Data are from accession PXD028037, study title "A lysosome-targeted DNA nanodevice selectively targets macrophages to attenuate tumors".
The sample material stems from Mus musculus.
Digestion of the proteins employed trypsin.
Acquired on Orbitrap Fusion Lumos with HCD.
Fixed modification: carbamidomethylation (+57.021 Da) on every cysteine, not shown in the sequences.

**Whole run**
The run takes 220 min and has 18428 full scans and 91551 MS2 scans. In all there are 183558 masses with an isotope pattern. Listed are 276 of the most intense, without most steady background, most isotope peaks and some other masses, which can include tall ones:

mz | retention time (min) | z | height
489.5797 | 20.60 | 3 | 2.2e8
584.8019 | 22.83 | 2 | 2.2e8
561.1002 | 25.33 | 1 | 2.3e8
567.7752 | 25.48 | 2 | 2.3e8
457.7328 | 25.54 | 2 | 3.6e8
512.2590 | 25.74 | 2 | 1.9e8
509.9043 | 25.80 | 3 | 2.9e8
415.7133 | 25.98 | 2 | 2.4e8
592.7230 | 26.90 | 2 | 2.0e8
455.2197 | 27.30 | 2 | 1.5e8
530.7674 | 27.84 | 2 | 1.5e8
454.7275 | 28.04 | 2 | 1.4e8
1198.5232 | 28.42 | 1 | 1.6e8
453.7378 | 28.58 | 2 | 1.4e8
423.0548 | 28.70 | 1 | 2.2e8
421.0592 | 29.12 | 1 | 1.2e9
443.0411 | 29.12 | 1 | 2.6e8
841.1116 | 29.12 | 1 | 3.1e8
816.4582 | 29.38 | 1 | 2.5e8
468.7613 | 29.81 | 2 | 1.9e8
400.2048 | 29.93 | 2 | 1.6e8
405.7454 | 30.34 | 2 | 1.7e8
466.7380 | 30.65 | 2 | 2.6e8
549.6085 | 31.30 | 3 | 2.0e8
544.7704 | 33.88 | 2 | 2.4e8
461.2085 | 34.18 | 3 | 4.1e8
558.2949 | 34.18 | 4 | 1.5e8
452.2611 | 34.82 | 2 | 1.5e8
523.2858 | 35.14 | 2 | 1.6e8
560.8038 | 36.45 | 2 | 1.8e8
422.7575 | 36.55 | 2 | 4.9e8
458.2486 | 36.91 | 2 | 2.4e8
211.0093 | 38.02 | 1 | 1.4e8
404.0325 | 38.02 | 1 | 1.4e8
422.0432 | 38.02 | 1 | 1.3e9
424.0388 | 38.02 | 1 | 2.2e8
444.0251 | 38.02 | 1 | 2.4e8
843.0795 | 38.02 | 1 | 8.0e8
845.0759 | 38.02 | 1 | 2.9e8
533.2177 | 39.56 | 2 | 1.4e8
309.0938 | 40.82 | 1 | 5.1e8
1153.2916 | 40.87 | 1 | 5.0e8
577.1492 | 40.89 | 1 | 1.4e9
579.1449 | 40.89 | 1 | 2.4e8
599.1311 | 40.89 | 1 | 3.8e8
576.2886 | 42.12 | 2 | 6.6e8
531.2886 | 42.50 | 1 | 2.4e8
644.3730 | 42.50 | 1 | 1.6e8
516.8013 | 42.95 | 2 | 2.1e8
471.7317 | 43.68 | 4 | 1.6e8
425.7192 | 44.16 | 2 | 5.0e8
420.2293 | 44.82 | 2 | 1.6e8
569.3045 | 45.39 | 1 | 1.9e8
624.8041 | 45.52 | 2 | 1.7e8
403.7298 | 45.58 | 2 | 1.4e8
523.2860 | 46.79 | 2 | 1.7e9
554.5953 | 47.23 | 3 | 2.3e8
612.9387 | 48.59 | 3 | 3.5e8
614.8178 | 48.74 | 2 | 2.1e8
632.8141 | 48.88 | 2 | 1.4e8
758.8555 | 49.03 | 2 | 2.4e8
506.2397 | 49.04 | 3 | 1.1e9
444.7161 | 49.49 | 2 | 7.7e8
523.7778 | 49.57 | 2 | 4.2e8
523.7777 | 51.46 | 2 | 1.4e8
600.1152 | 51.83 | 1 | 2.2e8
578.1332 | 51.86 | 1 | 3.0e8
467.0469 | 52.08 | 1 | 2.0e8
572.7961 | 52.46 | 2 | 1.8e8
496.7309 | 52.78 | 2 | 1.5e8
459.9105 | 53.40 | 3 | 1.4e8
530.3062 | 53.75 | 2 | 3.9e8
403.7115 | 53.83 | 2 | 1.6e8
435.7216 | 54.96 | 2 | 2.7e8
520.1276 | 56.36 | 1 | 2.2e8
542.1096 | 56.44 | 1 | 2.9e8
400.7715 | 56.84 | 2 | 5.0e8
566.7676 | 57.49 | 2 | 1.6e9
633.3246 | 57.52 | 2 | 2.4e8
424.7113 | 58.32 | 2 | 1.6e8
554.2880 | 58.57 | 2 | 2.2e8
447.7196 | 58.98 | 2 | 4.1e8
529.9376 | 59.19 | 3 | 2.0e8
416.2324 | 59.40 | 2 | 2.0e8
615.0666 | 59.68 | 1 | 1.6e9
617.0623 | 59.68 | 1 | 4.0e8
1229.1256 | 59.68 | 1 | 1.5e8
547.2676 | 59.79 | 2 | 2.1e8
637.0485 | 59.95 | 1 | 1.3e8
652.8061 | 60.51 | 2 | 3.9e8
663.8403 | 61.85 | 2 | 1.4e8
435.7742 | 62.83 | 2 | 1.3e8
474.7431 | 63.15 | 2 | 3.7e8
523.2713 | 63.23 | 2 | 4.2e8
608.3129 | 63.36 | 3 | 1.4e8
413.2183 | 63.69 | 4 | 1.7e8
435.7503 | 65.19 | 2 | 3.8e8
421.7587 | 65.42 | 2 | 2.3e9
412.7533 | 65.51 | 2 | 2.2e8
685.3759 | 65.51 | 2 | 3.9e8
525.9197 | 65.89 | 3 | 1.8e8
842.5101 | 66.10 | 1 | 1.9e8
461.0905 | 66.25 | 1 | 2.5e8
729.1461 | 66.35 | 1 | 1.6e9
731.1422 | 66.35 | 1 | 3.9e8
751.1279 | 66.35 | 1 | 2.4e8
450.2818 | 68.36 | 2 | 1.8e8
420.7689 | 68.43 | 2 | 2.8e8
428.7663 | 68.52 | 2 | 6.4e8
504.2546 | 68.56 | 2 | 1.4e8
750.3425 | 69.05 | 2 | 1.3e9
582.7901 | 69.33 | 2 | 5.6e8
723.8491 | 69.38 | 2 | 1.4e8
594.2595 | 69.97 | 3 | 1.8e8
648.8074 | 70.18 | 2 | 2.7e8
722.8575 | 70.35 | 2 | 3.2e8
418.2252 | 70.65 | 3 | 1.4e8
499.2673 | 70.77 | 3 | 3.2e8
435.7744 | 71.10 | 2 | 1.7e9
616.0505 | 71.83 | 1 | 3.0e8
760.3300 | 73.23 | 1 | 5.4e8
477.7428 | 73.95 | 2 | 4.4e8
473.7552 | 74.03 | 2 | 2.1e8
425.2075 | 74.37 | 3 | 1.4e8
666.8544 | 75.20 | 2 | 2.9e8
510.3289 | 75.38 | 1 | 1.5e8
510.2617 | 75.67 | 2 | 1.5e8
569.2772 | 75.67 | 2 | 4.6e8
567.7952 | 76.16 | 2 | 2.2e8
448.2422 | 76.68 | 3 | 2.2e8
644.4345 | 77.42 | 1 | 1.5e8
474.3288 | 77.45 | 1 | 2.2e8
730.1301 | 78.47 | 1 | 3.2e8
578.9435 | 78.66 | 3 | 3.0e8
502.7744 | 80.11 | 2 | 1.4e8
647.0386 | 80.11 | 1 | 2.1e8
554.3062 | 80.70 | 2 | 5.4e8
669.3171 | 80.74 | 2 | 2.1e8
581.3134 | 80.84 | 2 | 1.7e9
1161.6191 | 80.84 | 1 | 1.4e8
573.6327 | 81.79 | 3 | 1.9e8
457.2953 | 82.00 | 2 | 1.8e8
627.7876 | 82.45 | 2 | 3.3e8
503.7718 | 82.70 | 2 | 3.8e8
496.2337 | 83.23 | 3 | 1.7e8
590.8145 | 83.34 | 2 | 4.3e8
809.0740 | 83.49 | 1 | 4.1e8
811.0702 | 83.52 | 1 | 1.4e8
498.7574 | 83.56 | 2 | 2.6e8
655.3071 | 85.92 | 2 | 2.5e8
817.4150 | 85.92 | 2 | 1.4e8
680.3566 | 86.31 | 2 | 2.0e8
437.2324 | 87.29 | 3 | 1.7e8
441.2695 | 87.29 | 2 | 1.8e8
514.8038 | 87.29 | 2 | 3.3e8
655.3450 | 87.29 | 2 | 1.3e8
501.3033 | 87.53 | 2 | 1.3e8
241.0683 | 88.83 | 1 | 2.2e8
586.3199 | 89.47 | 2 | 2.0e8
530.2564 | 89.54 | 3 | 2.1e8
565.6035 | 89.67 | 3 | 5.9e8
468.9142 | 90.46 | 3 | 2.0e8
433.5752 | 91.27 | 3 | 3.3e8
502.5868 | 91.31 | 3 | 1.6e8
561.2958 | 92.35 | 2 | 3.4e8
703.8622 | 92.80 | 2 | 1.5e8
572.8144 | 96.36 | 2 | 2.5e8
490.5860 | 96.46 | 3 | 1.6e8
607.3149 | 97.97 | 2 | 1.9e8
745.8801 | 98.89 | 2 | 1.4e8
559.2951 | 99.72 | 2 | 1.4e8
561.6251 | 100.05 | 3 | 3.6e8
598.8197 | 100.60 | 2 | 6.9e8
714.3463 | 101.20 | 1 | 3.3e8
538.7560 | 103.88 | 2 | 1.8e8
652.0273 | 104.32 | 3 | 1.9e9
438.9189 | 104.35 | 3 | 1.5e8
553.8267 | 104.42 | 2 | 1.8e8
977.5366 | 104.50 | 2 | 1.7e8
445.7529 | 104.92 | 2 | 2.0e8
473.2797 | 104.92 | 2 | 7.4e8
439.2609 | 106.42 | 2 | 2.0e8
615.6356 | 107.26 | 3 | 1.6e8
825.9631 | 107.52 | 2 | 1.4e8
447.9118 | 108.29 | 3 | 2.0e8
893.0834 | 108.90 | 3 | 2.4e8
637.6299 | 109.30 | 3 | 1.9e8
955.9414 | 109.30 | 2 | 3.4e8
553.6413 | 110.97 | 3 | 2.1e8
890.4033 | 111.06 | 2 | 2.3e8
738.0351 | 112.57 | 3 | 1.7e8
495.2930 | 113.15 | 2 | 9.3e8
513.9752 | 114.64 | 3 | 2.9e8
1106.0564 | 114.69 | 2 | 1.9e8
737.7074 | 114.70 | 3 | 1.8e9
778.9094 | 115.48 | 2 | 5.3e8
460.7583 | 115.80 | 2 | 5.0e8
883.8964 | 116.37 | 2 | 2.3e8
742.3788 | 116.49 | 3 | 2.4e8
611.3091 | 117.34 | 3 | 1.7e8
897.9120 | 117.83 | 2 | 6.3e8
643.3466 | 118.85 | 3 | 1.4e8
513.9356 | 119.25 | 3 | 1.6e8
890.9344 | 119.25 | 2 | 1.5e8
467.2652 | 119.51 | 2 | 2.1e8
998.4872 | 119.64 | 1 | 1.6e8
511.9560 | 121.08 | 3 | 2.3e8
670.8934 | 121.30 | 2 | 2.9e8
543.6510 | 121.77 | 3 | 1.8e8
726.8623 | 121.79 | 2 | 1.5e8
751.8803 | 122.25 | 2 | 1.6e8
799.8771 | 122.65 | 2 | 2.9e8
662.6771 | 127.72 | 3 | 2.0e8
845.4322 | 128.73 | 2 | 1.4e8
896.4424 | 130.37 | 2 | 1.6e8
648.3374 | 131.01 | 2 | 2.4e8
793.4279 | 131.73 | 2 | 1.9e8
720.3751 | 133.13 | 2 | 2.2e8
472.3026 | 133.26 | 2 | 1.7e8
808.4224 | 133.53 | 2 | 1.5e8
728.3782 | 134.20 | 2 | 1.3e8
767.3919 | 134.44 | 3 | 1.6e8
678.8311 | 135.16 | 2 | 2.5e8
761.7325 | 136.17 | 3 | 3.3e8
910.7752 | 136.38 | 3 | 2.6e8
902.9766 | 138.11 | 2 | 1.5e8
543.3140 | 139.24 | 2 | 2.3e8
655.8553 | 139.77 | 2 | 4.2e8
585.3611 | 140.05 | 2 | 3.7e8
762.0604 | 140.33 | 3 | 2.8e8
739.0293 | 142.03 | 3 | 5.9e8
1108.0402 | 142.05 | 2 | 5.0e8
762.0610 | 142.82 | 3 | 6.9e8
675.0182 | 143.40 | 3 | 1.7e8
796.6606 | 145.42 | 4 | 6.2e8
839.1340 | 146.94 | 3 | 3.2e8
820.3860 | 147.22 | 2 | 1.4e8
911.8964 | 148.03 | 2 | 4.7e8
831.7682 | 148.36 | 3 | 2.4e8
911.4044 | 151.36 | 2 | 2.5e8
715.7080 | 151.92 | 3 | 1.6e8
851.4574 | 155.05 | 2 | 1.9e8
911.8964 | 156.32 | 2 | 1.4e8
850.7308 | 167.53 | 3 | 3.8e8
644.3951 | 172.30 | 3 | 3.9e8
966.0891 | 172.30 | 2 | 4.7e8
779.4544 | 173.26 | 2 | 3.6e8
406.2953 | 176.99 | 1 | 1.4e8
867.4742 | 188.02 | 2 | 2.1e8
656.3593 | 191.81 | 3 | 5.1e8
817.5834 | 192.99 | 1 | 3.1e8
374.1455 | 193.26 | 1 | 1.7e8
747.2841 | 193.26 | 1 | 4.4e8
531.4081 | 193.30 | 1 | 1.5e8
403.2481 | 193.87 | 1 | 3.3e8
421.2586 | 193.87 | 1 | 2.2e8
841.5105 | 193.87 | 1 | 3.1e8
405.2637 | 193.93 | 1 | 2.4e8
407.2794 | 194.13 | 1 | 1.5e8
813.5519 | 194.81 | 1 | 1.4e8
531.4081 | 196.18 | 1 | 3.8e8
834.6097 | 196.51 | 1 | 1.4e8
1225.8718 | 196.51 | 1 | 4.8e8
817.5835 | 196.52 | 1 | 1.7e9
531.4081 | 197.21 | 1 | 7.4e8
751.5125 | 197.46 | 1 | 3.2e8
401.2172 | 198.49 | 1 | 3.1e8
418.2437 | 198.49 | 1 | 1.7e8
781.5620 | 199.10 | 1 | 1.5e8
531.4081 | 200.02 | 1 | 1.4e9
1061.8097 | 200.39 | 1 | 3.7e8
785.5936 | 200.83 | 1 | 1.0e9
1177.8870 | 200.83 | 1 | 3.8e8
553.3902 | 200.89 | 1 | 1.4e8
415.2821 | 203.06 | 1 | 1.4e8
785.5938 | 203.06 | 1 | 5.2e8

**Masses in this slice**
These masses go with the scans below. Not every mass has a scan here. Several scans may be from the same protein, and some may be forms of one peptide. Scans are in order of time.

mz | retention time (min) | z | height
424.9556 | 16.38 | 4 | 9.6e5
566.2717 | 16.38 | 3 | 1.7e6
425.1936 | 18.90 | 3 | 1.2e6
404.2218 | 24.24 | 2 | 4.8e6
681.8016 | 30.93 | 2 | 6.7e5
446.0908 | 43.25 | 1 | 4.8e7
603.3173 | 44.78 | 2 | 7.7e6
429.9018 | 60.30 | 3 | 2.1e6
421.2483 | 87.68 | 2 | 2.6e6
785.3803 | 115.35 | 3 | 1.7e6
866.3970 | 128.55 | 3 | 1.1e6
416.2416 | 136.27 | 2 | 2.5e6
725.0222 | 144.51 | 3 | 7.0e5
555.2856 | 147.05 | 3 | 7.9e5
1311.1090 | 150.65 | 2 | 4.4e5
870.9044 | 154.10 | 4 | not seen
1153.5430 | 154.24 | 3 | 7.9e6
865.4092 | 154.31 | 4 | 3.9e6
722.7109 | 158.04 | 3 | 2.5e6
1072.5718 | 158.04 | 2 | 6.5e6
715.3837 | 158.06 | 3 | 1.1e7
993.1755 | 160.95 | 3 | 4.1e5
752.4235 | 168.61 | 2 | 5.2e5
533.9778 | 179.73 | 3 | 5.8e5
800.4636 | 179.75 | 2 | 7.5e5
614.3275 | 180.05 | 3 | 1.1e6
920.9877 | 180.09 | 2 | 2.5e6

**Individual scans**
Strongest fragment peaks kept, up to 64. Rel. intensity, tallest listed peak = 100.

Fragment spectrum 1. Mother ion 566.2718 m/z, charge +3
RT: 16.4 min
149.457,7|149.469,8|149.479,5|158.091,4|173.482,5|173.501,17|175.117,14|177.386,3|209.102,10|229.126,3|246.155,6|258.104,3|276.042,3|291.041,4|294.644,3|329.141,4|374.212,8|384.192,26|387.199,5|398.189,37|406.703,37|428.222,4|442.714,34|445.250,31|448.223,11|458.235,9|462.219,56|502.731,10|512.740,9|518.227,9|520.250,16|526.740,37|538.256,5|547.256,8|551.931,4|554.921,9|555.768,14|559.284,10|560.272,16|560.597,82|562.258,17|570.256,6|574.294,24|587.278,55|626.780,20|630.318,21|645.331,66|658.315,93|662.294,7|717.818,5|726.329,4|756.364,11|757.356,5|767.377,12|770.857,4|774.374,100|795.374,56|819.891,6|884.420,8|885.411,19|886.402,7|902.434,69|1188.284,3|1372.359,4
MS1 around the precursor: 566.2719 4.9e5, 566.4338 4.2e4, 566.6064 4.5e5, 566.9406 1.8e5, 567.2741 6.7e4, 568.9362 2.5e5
Identified fragments: y1 +R at 175.117, y2 +A at 246.155, y3 +Q at 374.212, y4 +A at 445.250, y5 +E at 574.294, y6 +A at 645.331, y7 +E at 774.374, y8 +Q at 902.434, y9++ +H at 520.250, y10++ +A at 555.768, y14++ at 770.857, b3 +RTE at 387.199, b4 +A at 458.235, b5 +E at 587.278, b6 +A at 658.315, b7 +H at 795.374, b7++ at 398.189, b8++ +Q at 462.219, b9++ +E at 526.740, b10++ +A at 562.258, b11++ +E at 626.780, b12++ +A at 662.294, b13++ +Q at 726.329, y1-NH3 at 158.091, y2-NH3 at 229.126, y4-NH3 at 428.222, y7-H2O at 756.364, y8-H2O at 884.420, y8-NH3 at 885.411, y8-H2O++ at 442.714, y10-NH3++ at 547.256, b5-NH3 at 570.256, b9-NH3++ at 518.227, b13-NH3++ at 717.818, a5 at 559.284, a6 at 630.318, a7 at 767.377, parent-H2O+++ at 560.272, parent-NH3+++ at 560.597, internal AH at 209.102
Candidate: RTEAEAHQEAEAQAR
Match confidence: almost certain, 99%

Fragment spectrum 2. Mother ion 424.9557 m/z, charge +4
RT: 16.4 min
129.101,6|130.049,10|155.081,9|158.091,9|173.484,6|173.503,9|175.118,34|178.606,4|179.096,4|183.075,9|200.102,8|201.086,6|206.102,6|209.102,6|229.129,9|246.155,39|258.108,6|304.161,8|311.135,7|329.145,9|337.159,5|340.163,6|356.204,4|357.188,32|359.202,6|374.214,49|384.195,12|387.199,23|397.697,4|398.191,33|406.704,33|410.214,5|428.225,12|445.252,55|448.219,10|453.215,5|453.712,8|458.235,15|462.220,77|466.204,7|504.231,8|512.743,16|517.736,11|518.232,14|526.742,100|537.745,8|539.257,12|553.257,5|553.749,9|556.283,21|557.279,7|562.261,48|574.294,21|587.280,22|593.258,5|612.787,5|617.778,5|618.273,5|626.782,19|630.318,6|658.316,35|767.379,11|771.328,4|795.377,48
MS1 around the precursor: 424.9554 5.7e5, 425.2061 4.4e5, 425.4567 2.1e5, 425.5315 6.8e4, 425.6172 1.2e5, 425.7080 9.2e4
The same neutral mass as scan 1, at another charge and at about the same time. Shared peaks include scan 1's b9++, b10++, b11++, y1, y2, y3, y4 and y5.
Identified fragments: y1 +R at 175.118, y2 +A at 246.155, y3 +Q at 374.214, y4 +A at 445.252, y5 +E at 574.294, b3 +RTE at 387.199, b4 +A at 458.235, b5 +E at 587.280, b6 +A at 658.316, b7 +H at 795.377, b7++ at 398.191, b8++ +Q at 462.220, b9++ +E at 526.742, b10++ +A at 562.261, b11++ +E at 626.782, y1-NH3 at 158.091, y2-NH3 at 229.129, y3-H2O at 356.204, y3-NH3 at 357.188, y3-NH3++ at 179.096, y4-NH3 at 428.225, y5-H2O at 556.283, b8-H2O++ at 453.215, b8-NH3++ at 453.712, b9-H2O++ at 517.736, b9-NH3++ at 518.232, b10-H2O++ at 553.257, b10-NH3++ at 553.749, b11-H2O++ at 617.778, b11-NH3++ at 618.273, a3 at 359.202, a6 at 630.318, a7 at 767.379, internal EA-H2O at 183.075, internal AQ at 200.102, internal EA at 201.086, internal AH at 209.102, internal QE at 258.108, internal QEA-H2O at 311.135, internal QEA at 329.145, internal AHQ at 337.159, internal EAHQ at 466.204
Candidate: RTEAEAHQEAEAQAR
Match confidence: almost certain, 99%

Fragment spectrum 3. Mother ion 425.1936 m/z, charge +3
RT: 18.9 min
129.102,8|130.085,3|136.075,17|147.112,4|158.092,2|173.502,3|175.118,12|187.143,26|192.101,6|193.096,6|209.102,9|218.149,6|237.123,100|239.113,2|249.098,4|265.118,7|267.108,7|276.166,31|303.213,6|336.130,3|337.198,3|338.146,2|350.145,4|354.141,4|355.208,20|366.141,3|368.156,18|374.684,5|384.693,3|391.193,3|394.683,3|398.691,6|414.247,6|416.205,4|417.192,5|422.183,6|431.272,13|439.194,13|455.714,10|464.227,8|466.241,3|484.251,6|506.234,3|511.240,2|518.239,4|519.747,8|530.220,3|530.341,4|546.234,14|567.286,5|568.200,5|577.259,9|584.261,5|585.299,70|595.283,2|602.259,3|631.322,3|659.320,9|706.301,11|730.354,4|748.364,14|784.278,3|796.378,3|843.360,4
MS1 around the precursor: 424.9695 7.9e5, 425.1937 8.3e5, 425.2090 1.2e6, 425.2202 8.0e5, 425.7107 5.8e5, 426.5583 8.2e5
Identified fragments: y1 +R at 175.118, y2 +T at 276.166, y3 +D at 391.193, y5 +AD at 577.259, y6 +E at 706.301, y7 +H at 843.360, y7++ at 422.183, y9++ +SE at 530.220, y1-NH3 at 158.092, a2 at 187.143
Candidate: TLSEHEADDTR
Match confidence: almost certain, 99%
Another precursor seems to contribute: RMEELHNQEVQKR [z=4] - y2 at 303.213, b3 at 417.192, y3 at 431.272, y4 at 530.341, b4 at 546.234, b5 at 659.320, b6 at 796.378

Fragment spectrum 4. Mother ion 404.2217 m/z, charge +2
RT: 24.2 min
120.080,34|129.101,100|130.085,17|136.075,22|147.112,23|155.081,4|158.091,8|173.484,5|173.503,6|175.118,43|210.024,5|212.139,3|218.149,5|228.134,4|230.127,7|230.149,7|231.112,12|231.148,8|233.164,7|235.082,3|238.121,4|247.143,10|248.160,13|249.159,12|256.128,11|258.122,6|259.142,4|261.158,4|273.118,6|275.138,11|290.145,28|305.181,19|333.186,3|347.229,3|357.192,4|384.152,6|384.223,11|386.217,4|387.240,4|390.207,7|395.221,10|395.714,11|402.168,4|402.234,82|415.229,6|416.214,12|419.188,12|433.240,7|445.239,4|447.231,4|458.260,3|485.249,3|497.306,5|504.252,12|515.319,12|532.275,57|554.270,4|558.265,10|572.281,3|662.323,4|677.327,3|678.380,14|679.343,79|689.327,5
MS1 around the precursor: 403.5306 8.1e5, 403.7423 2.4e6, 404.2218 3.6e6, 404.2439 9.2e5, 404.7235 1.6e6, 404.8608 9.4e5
Identified fragments: y1 +K at 147.112, y2 +A at 218.149, y3 +S at 305.181, y4 +Q at 433.240, y1-H2O at 129.101, y1-NH3 at 130.085, y4-H2O at 415.229, y4-NH3 at 416.214, b2-H2O at 258.122, b3-H2O at 357.192, b4-H2O at 485.249, b5-H2O at 572.281, parent-H2O++ at 395.221, parent-NH3++ at 395.714, imm F at 120.080
Candidate: QFVQSAK
Match confidence: more likely than not, 75%

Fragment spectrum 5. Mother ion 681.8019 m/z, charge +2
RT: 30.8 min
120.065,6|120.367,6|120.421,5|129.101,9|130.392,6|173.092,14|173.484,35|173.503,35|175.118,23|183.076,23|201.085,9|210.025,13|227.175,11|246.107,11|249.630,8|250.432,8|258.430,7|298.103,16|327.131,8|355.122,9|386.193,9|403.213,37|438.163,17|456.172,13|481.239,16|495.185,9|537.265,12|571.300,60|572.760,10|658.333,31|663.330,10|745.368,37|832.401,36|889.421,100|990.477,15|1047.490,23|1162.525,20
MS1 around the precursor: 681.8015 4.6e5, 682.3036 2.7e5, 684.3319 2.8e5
Identified fragments: y1 +R at 175.118, y3 +PM at 403.213, y5 +PA at 571.300, y6 +S at 658.333, y7 +S at 745.368, y8 +S at 832.401, y9 +G at 889.421, y10 +T at 990.477, y11 +G at 1047.490, y12 +D at 1162.525, b2 +EA at 201.085, y3-NH3 at 386.193, y12-H2O++ at 572.760, b2-H2O at 183.076, b3-H2O at 298.103, b4-H2O at 355.122, b5-H2O at 456.172, a2 at 173.092, internal TGS at 246.107
Candidate: EADGTGSSSPAPMR
Match confidence: almost certain, 99%

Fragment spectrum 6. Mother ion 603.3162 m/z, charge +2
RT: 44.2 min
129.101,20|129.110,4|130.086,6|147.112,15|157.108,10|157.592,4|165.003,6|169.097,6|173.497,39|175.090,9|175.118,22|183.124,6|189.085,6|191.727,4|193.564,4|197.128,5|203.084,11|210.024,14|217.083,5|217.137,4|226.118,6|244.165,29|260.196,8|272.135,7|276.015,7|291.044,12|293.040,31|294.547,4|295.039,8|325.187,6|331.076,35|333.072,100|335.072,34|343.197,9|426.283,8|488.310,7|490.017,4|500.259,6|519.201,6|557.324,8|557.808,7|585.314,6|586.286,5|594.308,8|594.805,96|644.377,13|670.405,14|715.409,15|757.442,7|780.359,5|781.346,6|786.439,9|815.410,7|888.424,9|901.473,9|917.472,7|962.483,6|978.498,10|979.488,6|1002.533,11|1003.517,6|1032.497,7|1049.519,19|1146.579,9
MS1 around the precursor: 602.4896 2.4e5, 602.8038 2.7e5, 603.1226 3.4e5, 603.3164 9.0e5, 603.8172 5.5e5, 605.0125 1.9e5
Identified fragments: y1 +R at 175.118, y6 at 780.359, y8 +VV at 978.498, y9 +A at 1049.519, b4 at 426.283, b5 +M at 557.324, b6 +I at 670.405, b7 +S at 757.442, b8 +C at 917.472, y1-H2O at 157.108, y2-NH3 at 272.135, y4-NH3 at 519.201, y9-NH3 at 1032.497, parent-H2O++ at 594.308, parent-NH3++ at 594.805
Candidate: RAVVMISCNR
Match confidence: almost certain, 99%

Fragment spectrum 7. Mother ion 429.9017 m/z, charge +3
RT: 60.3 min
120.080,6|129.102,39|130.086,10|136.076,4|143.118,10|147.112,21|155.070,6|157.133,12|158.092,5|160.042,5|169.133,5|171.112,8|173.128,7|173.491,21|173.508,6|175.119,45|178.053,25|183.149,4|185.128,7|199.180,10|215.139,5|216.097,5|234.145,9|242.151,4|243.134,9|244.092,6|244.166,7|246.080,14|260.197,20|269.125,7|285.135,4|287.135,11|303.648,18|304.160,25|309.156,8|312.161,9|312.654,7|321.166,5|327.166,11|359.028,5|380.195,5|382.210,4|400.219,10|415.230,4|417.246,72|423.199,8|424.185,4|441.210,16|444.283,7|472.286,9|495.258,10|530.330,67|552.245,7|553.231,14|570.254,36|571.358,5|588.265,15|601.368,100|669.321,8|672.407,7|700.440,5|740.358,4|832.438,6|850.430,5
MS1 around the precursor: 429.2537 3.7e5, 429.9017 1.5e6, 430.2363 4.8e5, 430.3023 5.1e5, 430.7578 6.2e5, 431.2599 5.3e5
Identified fragments: y1 +R at 175.119, y2 +E at 304.160, y3 +L at 417.246, y4 +L at 530.330, y5 +A at 601.368, y6 +V at 700.440, b5 at 588.265, y1-NH3 at 158.092, y2-NH3 at 287.135, y3-NH3 at 400.219, b3-H2O at 327.166, b4-H2O at 441.210, b5-H2O at 570.254, b6-H2O at 669.321, b7-H2O at 740.358, internal VA-CO at 143.118, internal AL-CO at 157.133, internal VA at 171.112, internal AL at 185.128, internal LE-CO at 215.139, internal NE-CO at 216.097, internal LE at 243.134, internal NE at 244.092
Candidate: ESKNEVALLER
Match confidence: almost certain, 99%

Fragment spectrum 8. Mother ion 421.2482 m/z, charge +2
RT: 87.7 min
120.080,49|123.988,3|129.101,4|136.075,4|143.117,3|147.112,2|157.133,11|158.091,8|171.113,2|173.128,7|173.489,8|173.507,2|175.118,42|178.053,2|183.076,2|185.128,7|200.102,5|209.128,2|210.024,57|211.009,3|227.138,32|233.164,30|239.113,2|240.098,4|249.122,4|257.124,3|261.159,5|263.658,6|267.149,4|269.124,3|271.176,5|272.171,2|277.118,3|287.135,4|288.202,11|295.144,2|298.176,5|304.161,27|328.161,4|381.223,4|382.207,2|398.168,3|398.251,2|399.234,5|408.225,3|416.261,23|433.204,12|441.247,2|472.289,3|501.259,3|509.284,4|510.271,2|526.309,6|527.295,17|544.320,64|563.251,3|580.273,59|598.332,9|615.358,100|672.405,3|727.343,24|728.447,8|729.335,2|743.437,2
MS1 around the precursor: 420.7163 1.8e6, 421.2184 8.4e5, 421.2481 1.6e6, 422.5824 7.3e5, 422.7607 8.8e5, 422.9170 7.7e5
Identified fragments: y1 +R at 175.118, y2 +L at 288.202, y3 +Q at 416.261, y4 +Q at 544.320, y5 +A at 615.358, y6 +L at 728.447, b2 +[Acetyl]-AL at 227.138, b3 +A at 298.176, y1-NH3 at 158.091, y2-NH3 at 271.176, y3-H2O at 398.251, y3-NH3 at 399.234, y4-H2O at 526.309, y4-NH3 at 527.295, y5-NH3 at 598.332, b2-H2O at 209.128, b4-H2O at 408.225, internal LA-CO at 157.133, internal LA at 185.128, internal AQ at 200.102, internal QQ at 257.124, internal AQQ at 328.161, internal LAQQ at 441.247
Candidate: [Acetyl]-ALAQQLR
Match confidence: almost certain, 99%

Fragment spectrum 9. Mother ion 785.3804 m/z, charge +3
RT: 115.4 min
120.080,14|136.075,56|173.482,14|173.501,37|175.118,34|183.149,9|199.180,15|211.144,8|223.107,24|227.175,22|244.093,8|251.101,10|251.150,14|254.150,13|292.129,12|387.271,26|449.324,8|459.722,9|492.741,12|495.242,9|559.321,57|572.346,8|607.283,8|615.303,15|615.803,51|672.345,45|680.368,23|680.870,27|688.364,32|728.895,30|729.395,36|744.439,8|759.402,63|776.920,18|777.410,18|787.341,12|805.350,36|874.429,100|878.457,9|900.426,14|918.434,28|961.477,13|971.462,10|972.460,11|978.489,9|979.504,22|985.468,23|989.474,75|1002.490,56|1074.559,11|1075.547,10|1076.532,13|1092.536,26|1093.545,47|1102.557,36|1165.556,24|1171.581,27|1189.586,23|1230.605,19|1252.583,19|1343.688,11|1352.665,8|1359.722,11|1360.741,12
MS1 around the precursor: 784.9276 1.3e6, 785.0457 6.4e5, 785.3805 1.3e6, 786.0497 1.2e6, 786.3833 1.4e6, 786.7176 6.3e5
Identified fragments: y1 +R at 175.118, y3 +LV at 387.271, y5 +GD at 559.321, y6 +E at 688.364, y7 +A at 759.402, y8 +D at 874.429, y9 +Q at 1002.490, y10 +Y at 1165.556, y11 +S at 1252.583, b6 at 805.350, b7 +I at 918.434, b7++ at 459.722, b8 +A at 989.474, b8++ at 495.242, b9 +L at 1102.557, b10 +S at 1189.586, b11 +Y at 1352.665, y9-NH3 at 985.468, y9-H2O++ at 492.741, b6-H2O at 787.341, b7-H2O at 900.426, b8-H2O at 971.462, b10-H2O at 1171.581, a8 at 961.477, a9 at 1074.559, internal SY-CO at 223.107, internal QD at 244.093, internal SY at 251.101, internal YQ at 292.129, imm F at 120.080, imm Y at 136.075, b8-H2O isotope at 972.460
Candidate: EFQREDIALSYQDAEGDLVR
Match confidence: almost certain, 99%

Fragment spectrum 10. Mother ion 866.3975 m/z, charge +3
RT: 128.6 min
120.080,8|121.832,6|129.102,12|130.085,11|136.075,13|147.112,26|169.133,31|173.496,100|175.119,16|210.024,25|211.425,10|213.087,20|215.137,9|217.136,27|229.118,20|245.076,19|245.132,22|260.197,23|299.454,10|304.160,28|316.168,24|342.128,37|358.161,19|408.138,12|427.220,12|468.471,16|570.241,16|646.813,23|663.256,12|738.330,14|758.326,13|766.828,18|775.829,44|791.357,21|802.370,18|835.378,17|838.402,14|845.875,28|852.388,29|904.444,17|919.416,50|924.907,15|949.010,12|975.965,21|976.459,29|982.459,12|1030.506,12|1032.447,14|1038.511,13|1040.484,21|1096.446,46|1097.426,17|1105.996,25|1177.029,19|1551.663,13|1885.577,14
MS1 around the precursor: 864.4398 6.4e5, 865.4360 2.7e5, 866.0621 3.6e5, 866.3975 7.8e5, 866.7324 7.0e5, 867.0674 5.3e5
Identified fragments: y1 +R at 175.119, y2 +E at 304.160, y5 +DED at 663.256, y6 +K at 791.357, y7 +I at 904.444, y13++ at 802.370, y14++ +S at 845.875, y15++ +F at 919.416, y16++ +I at 975.965, y17++ +E at 1040.484, y18++ +M at 1105.996, y20++ +AA at 1177.029, b2 +LM at 245.132, b3 +A at 316.168, y12-NH3++ at 758.326, b9-H2O at 976.459, a2 at 217.136, internal EDI at 358.161, imm F at 120.080
Candidate: LMAAMEIFSAQQQEDIKDEDER
Match confidence: almost certain, 99%

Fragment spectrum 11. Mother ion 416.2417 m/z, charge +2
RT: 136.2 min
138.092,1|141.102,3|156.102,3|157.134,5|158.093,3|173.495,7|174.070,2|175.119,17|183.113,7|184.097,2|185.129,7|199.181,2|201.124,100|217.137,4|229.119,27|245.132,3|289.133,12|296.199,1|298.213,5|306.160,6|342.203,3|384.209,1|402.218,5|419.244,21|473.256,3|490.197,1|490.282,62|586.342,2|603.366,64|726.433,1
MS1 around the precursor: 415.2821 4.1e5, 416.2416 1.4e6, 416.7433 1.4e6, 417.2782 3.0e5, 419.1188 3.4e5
Identified fragments: y1 +R at 175.119, y2 +M at 306.160, y3 +L at 419.244, y4 +A at 490.282, y5 +L at 603.366, b2 +DL at 229.119, b3 +L at 342.203, y1-NH3 at 158.093, y2-NH3 at 289.133, y3-NH3 at 402.218, y4-NH3 at 473.256, y5-NH3 at 586.342, a2 at 201.124, internal LA-CO at 157.134, internal LA at 185.129, internal LM-CO at 217.137, internal LM at 245.132, internal LLA at 298.213
Candidate: DLLALMR
Match confidence: almost certain, 99%

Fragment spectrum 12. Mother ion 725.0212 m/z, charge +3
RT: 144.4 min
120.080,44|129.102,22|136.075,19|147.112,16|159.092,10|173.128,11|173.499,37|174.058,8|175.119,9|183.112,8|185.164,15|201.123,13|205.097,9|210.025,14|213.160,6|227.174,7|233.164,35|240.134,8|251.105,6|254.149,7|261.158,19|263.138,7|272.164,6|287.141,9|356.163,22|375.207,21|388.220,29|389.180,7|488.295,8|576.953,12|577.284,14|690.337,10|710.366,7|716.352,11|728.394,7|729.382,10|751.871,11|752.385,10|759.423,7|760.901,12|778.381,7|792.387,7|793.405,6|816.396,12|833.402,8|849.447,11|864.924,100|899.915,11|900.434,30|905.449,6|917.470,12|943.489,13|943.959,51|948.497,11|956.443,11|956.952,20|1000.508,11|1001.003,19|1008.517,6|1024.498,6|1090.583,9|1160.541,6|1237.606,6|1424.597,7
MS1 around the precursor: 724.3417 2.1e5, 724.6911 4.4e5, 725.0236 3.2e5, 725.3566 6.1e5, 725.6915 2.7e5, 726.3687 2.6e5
Identified fragments: y1 +R at 175.119, y11++ at 716.352, y12++ +A at 751.871, y13++ +E at 816.396, y14++ +P at 864.924, y15++ +A at 900.434, y16++ +S at 943.959, y17++ +L at 1000.508, b1 +[Acetyl]-M at 174.058, b2 +L at 287.141, b3-H2O at 356.163, y17++ isotope at 1001.003
Candidate: [Acetyl]-MLSAPEALTEEEQEELRR
Match confidence: highly likely, 90%

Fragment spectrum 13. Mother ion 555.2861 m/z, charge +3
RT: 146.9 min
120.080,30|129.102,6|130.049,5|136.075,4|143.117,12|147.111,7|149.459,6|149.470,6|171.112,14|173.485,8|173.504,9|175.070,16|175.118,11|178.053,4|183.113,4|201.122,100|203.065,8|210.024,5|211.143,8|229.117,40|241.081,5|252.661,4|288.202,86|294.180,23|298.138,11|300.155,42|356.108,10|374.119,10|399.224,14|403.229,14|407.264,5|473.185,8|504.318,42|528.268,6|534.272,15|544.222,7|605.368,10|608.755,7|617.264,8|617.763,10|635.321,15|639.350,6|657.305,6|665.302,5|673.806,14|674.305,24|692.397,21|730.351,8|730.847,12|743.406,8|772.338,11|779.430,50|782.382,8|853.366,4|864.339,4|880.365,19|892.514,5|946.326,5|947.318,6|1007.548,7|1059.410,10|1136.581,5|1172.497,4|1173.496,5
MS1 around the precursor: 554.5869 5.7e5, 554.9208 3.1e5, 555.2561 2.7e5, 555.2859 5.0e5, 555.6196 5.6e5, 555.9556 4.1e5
Identified fragments: y1 +K at 147.111, y2 +F at 294.180, y3 +L at 407.264, y4 +P at 504.318, y4++ at 252.661, y5 +T at 605.368, y6 +S at 692.397, y7 +S at 779.430, y8 +L at 892.514, y9 +D at 1007.548, y10 +E at 1136.581, b2 +DI at 229.117, b3 +A at 300.155, b4 +V at 399.224, b5 +E at 528.268, b6 +E at 657.305, b7 +D at 772.338, y1-H2O at 129.102, a2 at 201.122, internal AV-CO at 143.117, internal AV at 171.112, internal SS at 175.070, internal PL at 211.143, internal EED-H2O at 356.108, internal EED at 374.119, internal VEED at 473.185, imm F at 120.080
Candidate: DIAVEEDLSSTPLFK
Match confidence: almost certain, 99%

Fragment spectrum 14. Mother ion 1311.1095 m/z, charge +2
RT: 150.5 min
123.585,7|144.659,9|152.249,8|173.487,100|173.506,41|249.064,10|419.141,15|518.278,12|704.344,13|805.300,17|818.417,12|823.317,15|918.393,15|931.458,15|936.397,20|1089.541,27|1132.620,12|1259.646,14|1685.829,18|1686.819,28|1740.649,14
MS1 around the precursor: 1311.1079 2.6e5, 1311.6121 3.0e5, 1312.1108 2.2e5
Identified fragments: y4 at 518.278, y6 +AD at 704.344, y8 +NI at 931.458, y10 +SA at 1089.541, y12 +AV at 1259.646, y16 at 1685.829, b4 at 419.141, b7 +FEQ at 823.317, b8 +L at 936.397, b7-H2O at 805.300, b8-H2O at 918.393, y16 isotope at 1686.819
Candidate: SESDFEQLPDDVAVSANIADIEEK
Match confidence: highly likely, 90%

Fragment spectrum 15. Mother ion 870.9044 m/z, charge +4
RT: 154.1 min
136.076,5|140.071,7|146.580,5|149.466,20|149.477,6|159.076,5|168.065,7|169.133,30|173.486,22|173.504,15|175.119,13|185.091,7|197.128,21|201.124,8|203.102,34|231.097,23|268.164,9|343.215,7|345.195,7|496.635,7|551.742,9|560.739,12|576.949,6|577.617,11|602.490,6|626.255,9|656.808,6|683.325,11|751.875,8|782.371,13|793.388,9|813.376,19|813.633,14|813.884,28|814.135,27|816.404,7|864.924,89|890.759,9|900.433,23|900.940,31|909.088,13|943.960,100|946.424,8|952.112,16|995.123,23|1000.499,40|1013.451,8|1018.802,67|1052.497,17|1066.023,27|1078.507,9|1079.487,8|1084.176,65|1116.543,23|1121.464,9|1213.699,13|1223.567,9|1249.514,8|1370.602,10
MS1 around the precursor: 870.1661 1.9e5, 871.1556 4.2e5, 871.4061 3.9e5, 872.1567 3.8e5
Against scan 12, the neutral mass is about 1307.55 Da heavier. Recurring here: that scan's y1, y12++, y13++, y14++, y15++, y16++ and y17++.
Identified fragments: y1 +R at 175.119, y12++ at 751.875, y13++ +E at 816.404, y14++ +P at 864.924, y14+++ at 576.949, y15++ +A at 900.433, y16++ +S at 943.960, y17++ +L at 1000.499, y18++ +M at 1066.023, y19++ +T at 1116.543, y24+++ at 909.088, y25+++ +E at 952.112, y26+++ +E at 995.123, y27+++ +A at 1018.802, y29+++ +PV at 1084.176, b2 +TE at 231.097, b8 at 813.376, b12 at 1249.514, a2 at 203.102, internal SA at 159.076, internal PV-CO at 169.133, internal PV at 197.128, internal VT at 201.124, internal PVA at 268.164, y15++ isotope at 900.940
Candidate: TEPVAEEGEDAVTMLSAPEALTEEEQEELRR with a sodium ion in place of a proton (+21.982 Da); the site is not settled
Match confidence: highly likely, 90%

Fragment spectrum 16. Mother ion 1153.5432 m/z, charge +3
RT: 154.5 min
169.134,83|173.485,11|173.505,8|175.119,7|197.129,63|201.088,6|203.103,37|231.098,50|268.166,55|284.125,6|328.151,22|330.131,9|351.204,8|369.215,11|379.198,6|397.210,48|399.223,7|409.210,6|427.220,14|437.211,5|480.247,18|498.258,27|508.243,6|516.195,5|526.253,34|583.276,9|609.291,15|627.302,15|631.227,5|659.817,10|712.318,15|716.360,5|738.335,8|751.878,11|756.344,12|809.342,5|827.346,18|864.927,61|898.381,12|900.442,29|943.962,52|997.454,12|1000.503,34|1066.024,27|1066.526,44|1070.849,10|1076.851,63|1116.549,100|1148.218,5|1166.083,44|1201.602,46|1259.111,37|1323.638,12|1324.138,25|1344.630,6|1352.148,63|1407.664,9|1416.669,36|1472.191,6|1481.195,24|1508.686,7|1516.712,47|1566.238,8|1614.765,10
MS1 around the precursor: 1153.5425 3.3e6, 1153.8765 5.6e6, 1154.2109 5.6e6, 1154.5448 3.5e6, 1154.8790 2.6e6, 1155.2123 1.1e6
Against scan 15, the neutral mass is about 21.98 Da lighter. Recurring here: that scan's y1, y12++, y14++, y15++, y16++, y17++, y18++ and y19++. Moved by the same mass, divided by the ion's charge: that scan's y29+++ to 1076.851.
Identified fragments: y1 +R at 175.119, y7++ at 480.247, y9++ +EE at 609.291, y10++ +T at 659.817, y11++ +L at 716.360, y12++ +A at 751.878, y14++ +PE at 864.927, y15++ +A at 900.442, y16++ +S at 943.962, y17++ +L at 1000.503, y18++ +M at 1066.024, y19++ +T at 1116.549, y20++ +V at 1166.083, y21++ +A at 1201.602, y22++ +D at 1259.111, y23++ +E at 1323.638, y24++ +G at 1352.148, y25++ +E at 1416.669, y26++ +E at 1481.195, y27++ +A at 1516.712, y28++ +V at 1566.238, y29++ +P at 1614.765, y29+++ at 1076.851, b2 +TE at 231.098, b3 +P at 328.151, b4 +V at 427.220, b5 +A at 498.258, b6 +E at 627.302, b7 +E at 756.344, y25-H2O++ at 1407.664, y26-H2O++ at 1472.191, b4-H2O at 409.210, b7-H2O at 738.335, a2 at 203.103, a4 at 399.223, internal PV-CO at 169.134, internal PV at 197.129, internal AE at 201.088, internal PVA at 268.166, internal AEE at 330.131, internal LSAP at 369.215, internal EPVA at 397.210, internal EEEQ at 516.195, internal PVAEE at 526.253, internal PVAEEG at 583.276, y18++ isotope at 1066.526, y23++ isotope at 1324.138
Candidate: TEPVAEEGEDAVTMLSAPEALTEEEQEELRR
Match confidence: almost certain, 99%

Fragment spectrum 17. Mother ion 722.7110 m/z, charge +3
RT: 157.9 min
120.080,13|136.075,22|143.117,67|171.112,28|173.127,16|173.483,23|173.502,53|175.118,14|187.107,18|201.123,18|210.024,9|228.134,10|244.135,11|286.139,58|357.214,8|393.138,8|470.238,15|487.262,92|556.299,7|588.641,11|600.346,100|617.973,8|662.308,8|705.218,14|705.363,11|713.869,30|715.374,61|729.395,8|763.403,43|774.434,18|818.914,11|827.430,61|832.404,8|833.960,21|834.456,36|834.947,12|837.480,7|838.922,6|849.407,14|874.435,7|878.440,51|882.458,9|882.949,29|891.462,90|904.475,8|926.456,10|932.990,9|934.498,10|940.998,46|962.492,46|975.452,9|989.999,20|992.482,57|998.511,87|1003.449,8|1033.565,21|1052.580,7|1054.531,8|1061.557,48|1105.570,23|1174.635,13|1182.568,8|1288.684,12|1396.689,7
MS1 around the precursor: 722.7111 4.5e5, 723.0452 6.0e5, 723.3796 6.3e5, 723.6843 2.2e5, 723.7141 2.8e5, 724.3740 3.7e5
Identified fragments: no assignments
Candidate: no reliable match

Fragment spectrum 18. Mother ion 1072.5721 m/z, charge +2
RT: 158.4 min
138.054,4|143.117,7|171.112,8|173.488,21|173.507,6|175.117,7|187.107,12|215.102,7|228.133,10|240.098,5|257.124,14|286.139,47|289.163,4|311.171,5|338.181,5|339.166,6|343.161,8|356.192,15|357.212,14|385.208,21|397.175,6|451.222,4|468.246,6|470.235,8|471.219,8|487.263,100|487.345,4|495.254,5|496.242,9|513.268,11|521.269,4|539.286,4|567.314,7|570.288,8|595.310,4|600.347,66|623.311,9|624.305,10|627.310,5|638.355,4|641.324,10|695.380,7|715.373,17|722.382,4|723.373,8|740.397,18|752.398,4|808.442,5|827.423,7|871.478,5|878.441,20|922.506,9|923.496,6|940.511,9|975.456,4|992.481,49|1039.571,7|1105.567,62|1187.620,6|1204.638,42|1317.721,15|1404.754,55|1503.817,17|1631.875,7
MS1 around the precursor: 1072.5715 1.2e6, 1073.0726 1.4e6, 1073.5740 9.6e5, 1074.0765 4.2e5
Identified fragments: y1 +R at 175.117, y2 +N at 289.163, y4 +PT at 487.263, y5 +L at 600.347, y6 +D at 715.373, y7 +Y at 878.441, y8 +N at 992.481, y9 +I at 1105.567, y10 +V at 1204.638, y11 +L at 1317.721, y12 +S at 1404.754, y13 +V at 1503.817, y14 +Q at 1631.875, b2 +GI at 171.112, b3 +D at 286.139, b4 +V at 385.208, b5 +Q at 513.268, b6 +Q at 641.324, b7 +V at 740.397, b8 +S at 827.423, b9 +L at 940.511, b10 +V at 1039.571, y4-NH3 at 470.235, y8-NH3 at 975.456, y10-NH3 at 1187.620, y15-H2O++ at 871.478, b5-H2O at 495.254, b5-NH3 at 496.242, b6-H2O at 623.311, b6-NH3 at 624.305, b7-H2O at 722.382, b7-NH3 at 723.373, b9-H2O at 922.506, b9-NH3 at 923.496, a2 at 143.117, a4 at 357.212, internal VS at 187.107, internal DV at 215.102, internal VQ at 228.133, internal QQ at 257.124, internal DVQ at 343.161, internal VQQ at 356.192, internal DVQQ at 471.219
Candidate: GIDVQQVSLVINYDLPTNR
Match confidence: almost certain, 99%

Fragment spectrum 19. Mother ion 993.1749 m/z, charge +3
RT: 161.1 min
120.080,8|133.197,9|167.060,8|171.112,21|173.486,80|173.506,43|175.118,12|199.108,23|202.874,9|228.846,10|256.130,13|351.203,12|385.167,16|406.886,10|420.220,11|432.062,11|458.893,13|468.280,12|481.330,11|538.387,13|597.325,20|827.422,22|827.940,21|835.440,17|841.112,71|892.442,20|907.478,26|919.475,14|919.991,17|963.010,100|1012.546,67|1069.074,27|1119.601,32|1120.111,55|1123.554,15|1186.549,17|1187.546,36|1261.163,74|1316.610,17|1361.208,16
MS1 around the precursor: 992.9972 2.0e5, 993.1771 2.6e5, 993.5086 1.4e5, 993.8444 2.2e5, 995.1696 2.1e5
Identified fragments: y1 +R at 175.118, y14++ at 827.422, y16++ +AI at 919.475, y17++ +S at 963.010, y18++ +V at 1012.546, y19++ +L at 1069.074, y20++ +T at 1119.601, y23++ +PGE at 1261.163, b21-NH3++ at 1123.554, internal TPG at 256.130, internal TPGE at 385.167, internal PGETLV at 597.325, y20++ isotope at 1120.111
Candidate: EEPTPGETLVSAIPEEQALRDEVAQLR
Match confidence: highly likely, 90%

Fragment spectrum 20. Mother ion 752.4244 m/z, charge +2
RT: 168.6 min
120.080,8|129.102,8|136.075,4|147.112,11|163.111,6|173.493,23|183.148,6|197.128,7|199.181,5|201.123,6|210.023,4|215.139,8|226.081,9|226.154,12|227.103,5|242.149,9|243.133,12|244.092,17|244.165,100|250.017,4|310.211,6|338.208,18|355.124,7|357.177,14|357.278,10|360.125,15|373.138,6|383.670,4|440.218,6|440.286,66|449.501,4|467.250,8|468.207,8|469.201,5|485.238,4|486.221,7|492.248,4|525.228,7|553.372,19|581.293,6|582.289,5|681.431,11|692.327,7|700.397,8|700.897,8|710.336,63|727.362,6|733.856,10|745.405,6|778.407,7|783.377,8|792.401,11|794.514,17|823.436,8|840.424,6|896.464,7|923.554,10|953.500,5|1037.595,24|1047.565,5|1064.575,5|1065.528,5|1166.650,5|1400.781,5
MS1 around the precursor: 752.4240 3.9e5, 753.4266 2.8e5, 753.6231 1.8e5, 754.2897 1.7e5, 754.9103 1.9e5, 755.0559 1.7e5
Identified fragments: y1 +K at 147.112, y2 +P at 244.165, y4 +PV at 440.286, y5 +I at 553.372, y6 +Q at 681.431, y7 +L at 794.514, y8 +E at 923.554, y9 +N at 1037.595, y10 +E at 1166.650, b3 +[Gln->pyro-Glu]-QIL at 338.208, b4 +E at 467.250, b5 +N at 581.293, b6 +E at 710.336, b9 +LQI at 1064.575, y1-H2O at 129.102, y2-H2O at 226.154, b6-H2O at 692.327, a2 at 197.128, a3 at 310.211, internal LE-CO at 215.139, internal EN-H2O at 226.081, internal LQ at 242.149, internal LE at 243.133, internal EN at 244.092, internal ENE-H2O at 355.124, internal LEN at 357.177, internal ENE at 373.138, internal NELQ at 485.238, internal LENE at 486.221
Candidate: [Gln->pyro-Glu]-QILENELQIPVPK
Match confidence: almost certain, 99%

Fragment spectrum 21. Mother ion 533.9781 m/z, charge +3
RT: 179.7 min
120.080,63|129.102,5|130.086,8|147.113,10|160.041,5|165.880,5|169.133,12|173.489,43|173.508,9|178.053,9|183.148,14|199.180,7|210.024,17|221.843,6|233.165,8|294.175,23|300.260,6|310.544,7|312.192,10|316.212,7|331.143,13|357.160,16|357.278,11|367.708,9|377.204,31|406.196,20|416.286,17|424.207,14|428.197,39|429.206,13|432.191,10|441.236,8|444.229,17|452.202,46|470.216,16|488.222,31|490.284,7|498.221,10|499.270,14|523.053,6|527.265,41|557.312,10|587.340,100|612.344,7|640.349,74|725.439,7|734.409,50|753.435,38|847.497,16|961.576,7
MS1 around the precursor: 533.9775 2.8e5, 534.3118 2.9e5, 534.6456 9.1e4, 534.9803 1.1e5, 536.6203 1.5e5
Identified fragments: y1 +K at 147.113, y3 +TE at 377.204, y4 +I at 490.284, y5 +P at 587.340, y5++ at 294.175, y6 +F at 734.409, y6++ at 367.708, y7 +L at 847.497, b3 +PVC at 357.160, b4 +A at 428.197, b5 +V at 527.265, b6 +L at 640.349, b7 +L at 753.435, y1-H2O at 129.102, y1-NH3 at 130.086, a2 at 169.133, a5 at 499.270, a7 at 725.439, internal PIT at 312.192, internal VCA at 331.143, internal PITE at 441.236, internal CAVL at 444.229, imm F at 120.080
Candidate: PVCAVLLLFPITEK
Match confidence: almost certain, 99%

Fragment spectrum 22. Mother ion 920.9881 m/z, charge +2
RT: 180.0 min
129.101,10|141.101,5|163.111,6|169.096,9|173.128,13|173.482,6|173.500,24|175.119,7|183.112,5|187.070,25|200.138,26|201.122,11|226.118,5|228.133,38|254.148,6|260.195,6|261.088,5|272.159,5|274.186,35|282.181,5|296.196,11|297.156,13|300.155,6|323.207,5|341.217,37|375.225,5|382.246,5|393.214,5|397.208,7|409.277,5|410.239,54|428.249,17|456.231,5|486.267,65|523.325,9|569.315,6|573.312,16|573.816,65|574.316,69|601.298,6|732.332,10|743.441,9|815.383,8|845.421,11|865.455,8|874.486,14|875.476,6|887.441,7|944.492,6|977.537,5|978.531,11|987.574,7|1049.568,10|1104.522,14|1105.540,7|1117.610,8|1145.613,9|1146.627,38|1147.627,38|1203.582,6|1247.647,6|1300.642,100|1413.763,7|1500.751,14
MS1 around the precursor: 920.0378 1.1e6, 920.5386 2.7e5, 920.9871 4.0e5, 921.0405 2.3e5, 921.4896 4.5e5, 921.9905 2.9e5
Identified fragments: y1 +R at 175.119, y2 +V at 274.186, y4 +PD at 486.267, y5 +D at 601.298, y6 +M at 732.332, y7 +L at 845.421, y8 +V at 944.492, y9 +C at 1104.522, y10 +V at 1203.582, y11 +P at 1300.642, y13 +SL at 1500.751, b2 +NL at 228.133, b3 +L at 341.217, b4 +S at 428.249, b3-H2O at 323.207, b4-H2O at 410.239, b5-H2O at 523.325, b9-H2O at 978.531, a2 at 200.138, internal LS-CO at 173.128, internal LS-H2O at 183.112, internal LS at 201.122
Candidate: NLLSLPVCVLMDPDVR
Match confidence: almost certain, 99%

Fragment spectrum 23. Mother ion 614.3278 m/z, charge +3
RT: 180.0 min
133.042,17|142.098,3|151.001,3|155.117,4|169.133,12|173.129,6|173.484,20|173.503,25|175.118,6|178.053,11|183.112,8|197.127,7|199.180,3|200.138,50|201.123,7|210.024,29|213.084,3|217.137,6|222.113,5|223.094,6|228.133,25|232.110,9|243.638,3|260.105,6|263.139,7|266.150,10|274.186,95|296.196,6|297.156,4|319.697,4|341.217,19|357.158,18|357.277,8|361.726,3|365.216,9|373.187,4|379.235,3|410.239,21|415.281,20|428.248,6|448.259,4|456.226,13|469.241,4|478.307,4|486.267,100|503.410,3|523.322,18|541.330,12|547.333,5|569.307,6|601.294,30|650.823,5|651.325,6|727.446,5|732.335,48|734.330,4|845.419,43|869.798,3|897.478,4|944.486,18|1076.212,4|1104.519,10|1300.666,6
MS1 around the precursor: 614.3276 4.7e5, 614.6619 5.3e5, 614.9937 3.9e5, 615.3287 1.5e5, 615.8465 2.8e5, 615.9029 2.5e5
Same neutral mass as scan 22, at another charge and at about the same time. The peaks in common include that scan's y1, y2, y4, y5, y6, y7, y8 and y9.
Identified fragments: y1 +R at 175.118, y2 +V at 274.186, y4 +PD at 486.267, y4++ at 243.638, y5 +D at 601.294, y6 +M at 732.335, y7 +L at 845.419, y8 +V at 944.486, y9 +C at 1104.519, y11++ +PV at 650.823, b2 +NL at 228.133, b3 +L at 341.217, b4 +S at 428.248, b5 +L at 541.330, b8 +PVC at 897.478, y4-NH3 at 469.241, b4-H2O at 410.239, b5-H2O at 523.322, a2 at 200.138, internal PV-CO at 169.133, internal LS-CO at 173.129, internal LS-H2O at 183.112, internal PV at 197.127, internal LS at 201.123, internal VC-CO at 232.110, internal VC at 260.105, internal PVC at 357.158, internal CVL at 373.187, internal PVCV at 456.226, internal PVCVL at 569.307, imm C(cam) at 133.042, y11++ isotope at 651.325
Candidate: NLLSLPVCVLMDPDVR
Match confidence: almost certain, 99%

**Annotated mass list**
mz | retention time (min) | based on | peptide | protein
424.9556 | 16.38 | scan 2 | RTEAEAHQEAEAQAR | Ccdc88b
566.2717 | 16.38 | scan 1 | RTEAEAHQEAEAQAR | Ccdc88b
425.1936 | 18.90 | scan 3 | TLSEHEADDTR | Ccdc88b
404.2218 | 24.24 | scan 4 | QFVQSAK (uncertain) | -
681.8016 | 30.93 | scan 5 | EADGTGSSSPAPMR | Ccdc88b
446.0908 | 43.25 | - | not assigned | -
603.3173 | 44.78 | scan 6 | RAVVMISCNR | M6pr
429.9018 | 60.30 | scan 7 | ESKNEVALLER | M6pr
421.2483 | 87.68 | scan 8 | [Acetyl]-ALAQQLR | Ncf4 (or a close relative)
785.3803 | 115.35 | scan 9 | EFQREDIALSYQDAEGDLVR | Ncf4
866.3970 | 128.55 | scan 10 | LMAAMEIFSAQQQEDIKDEDER | Faf1
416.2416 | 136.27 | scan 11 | DLLALMR | Ncf4
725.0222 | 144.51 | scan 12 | [Acetyl]-MLSAPEALTEEEQEELRR | Tpd52
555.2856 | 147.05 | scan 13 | DIAVEEDLSSTPLFK | Ncf4
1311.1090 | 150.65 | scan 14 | SESDFEQLPDDVAVSANIADIEEK | Ncf4
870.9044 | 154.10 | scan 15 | TEPVAEEGEDAVTMLSAPEALTEEEQEELRR with a sodium ion in place of a proton (+21.982 Da); the site is not settled | Tpd52
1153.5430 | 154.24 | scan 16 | TEPVAEEGEDAVTMLSAPEALTEEEQEELRR | Tpd52
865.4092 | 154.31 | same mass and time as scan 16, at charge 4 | TEPVAEEGEDAVTMLSAPEALTEEEQEELRR | Tpd52
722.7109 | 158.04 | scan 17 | not assigned | -
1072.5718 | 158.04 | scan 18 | GIDVQQVSLVINYDLPTNR | Eif4a1 (or a close relative)
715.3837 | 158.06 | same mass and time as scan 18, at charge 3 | GIDVQQVSLVINYDLPTNR | Eif4a1 (or a close relative)
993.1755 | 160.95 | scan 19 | EEPTPGETLVSAIPEEQALRDEVAQLR | Ccdc88b
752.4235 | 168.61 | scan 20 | [Gln->pyro-Glu]-QILENELQIPVPK | Faf1
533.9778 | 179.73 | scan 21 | PVCAVLLLFPITEK | Uchl3 (or a close relative)
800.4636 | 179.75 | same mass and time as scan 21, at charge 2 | PVCAVLLLFPITEK | Uchl3 (or a close relative)
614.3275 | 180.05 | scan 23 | NLLSLPVCVLMDPDVR | Ncf4
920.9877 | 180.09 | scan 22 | NLLSLPVCVLMDPDVR | Ncf4

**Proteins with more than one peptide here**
- Scans 1, 2, 3, 5 and 19: 4 peptides of Coiled-coil domain-containing protein 88B (Ccdc88b, Q4QRL3). These scans cover residues 717-743, 779-793, 1367-1380 and 1452-1462 of its 1481 residues.
- Scans 6 and 7: 2 peptides of Cation-dependent mannose-6-phosphate receptor (M6pr, P24668). These scans cover residues 42-52 and 139-148 of its 278 residues.
- Scans 8, 9, 11, 13, 14, 22 and 23: 6 peptides of Neutrophil cytosol factor 4 (Ncf4, P97369). These scans cover residues 2-32, 115-130, 254-275 and 277-296 of its 339 residues. 1 of the peptides could also come from a close relative.
- Scans 10 and 20: 2 peptides of FAS-associated factor 1 (Faf1, P54731). These scans cover residues 126-138 and 479-500 of its 649 residues.
- Scans 12, 15 and 16: 2 peptides of Tumor protein D52 (Tpd52, Q62393). These scans cover residues 50-80 of its 224 residues.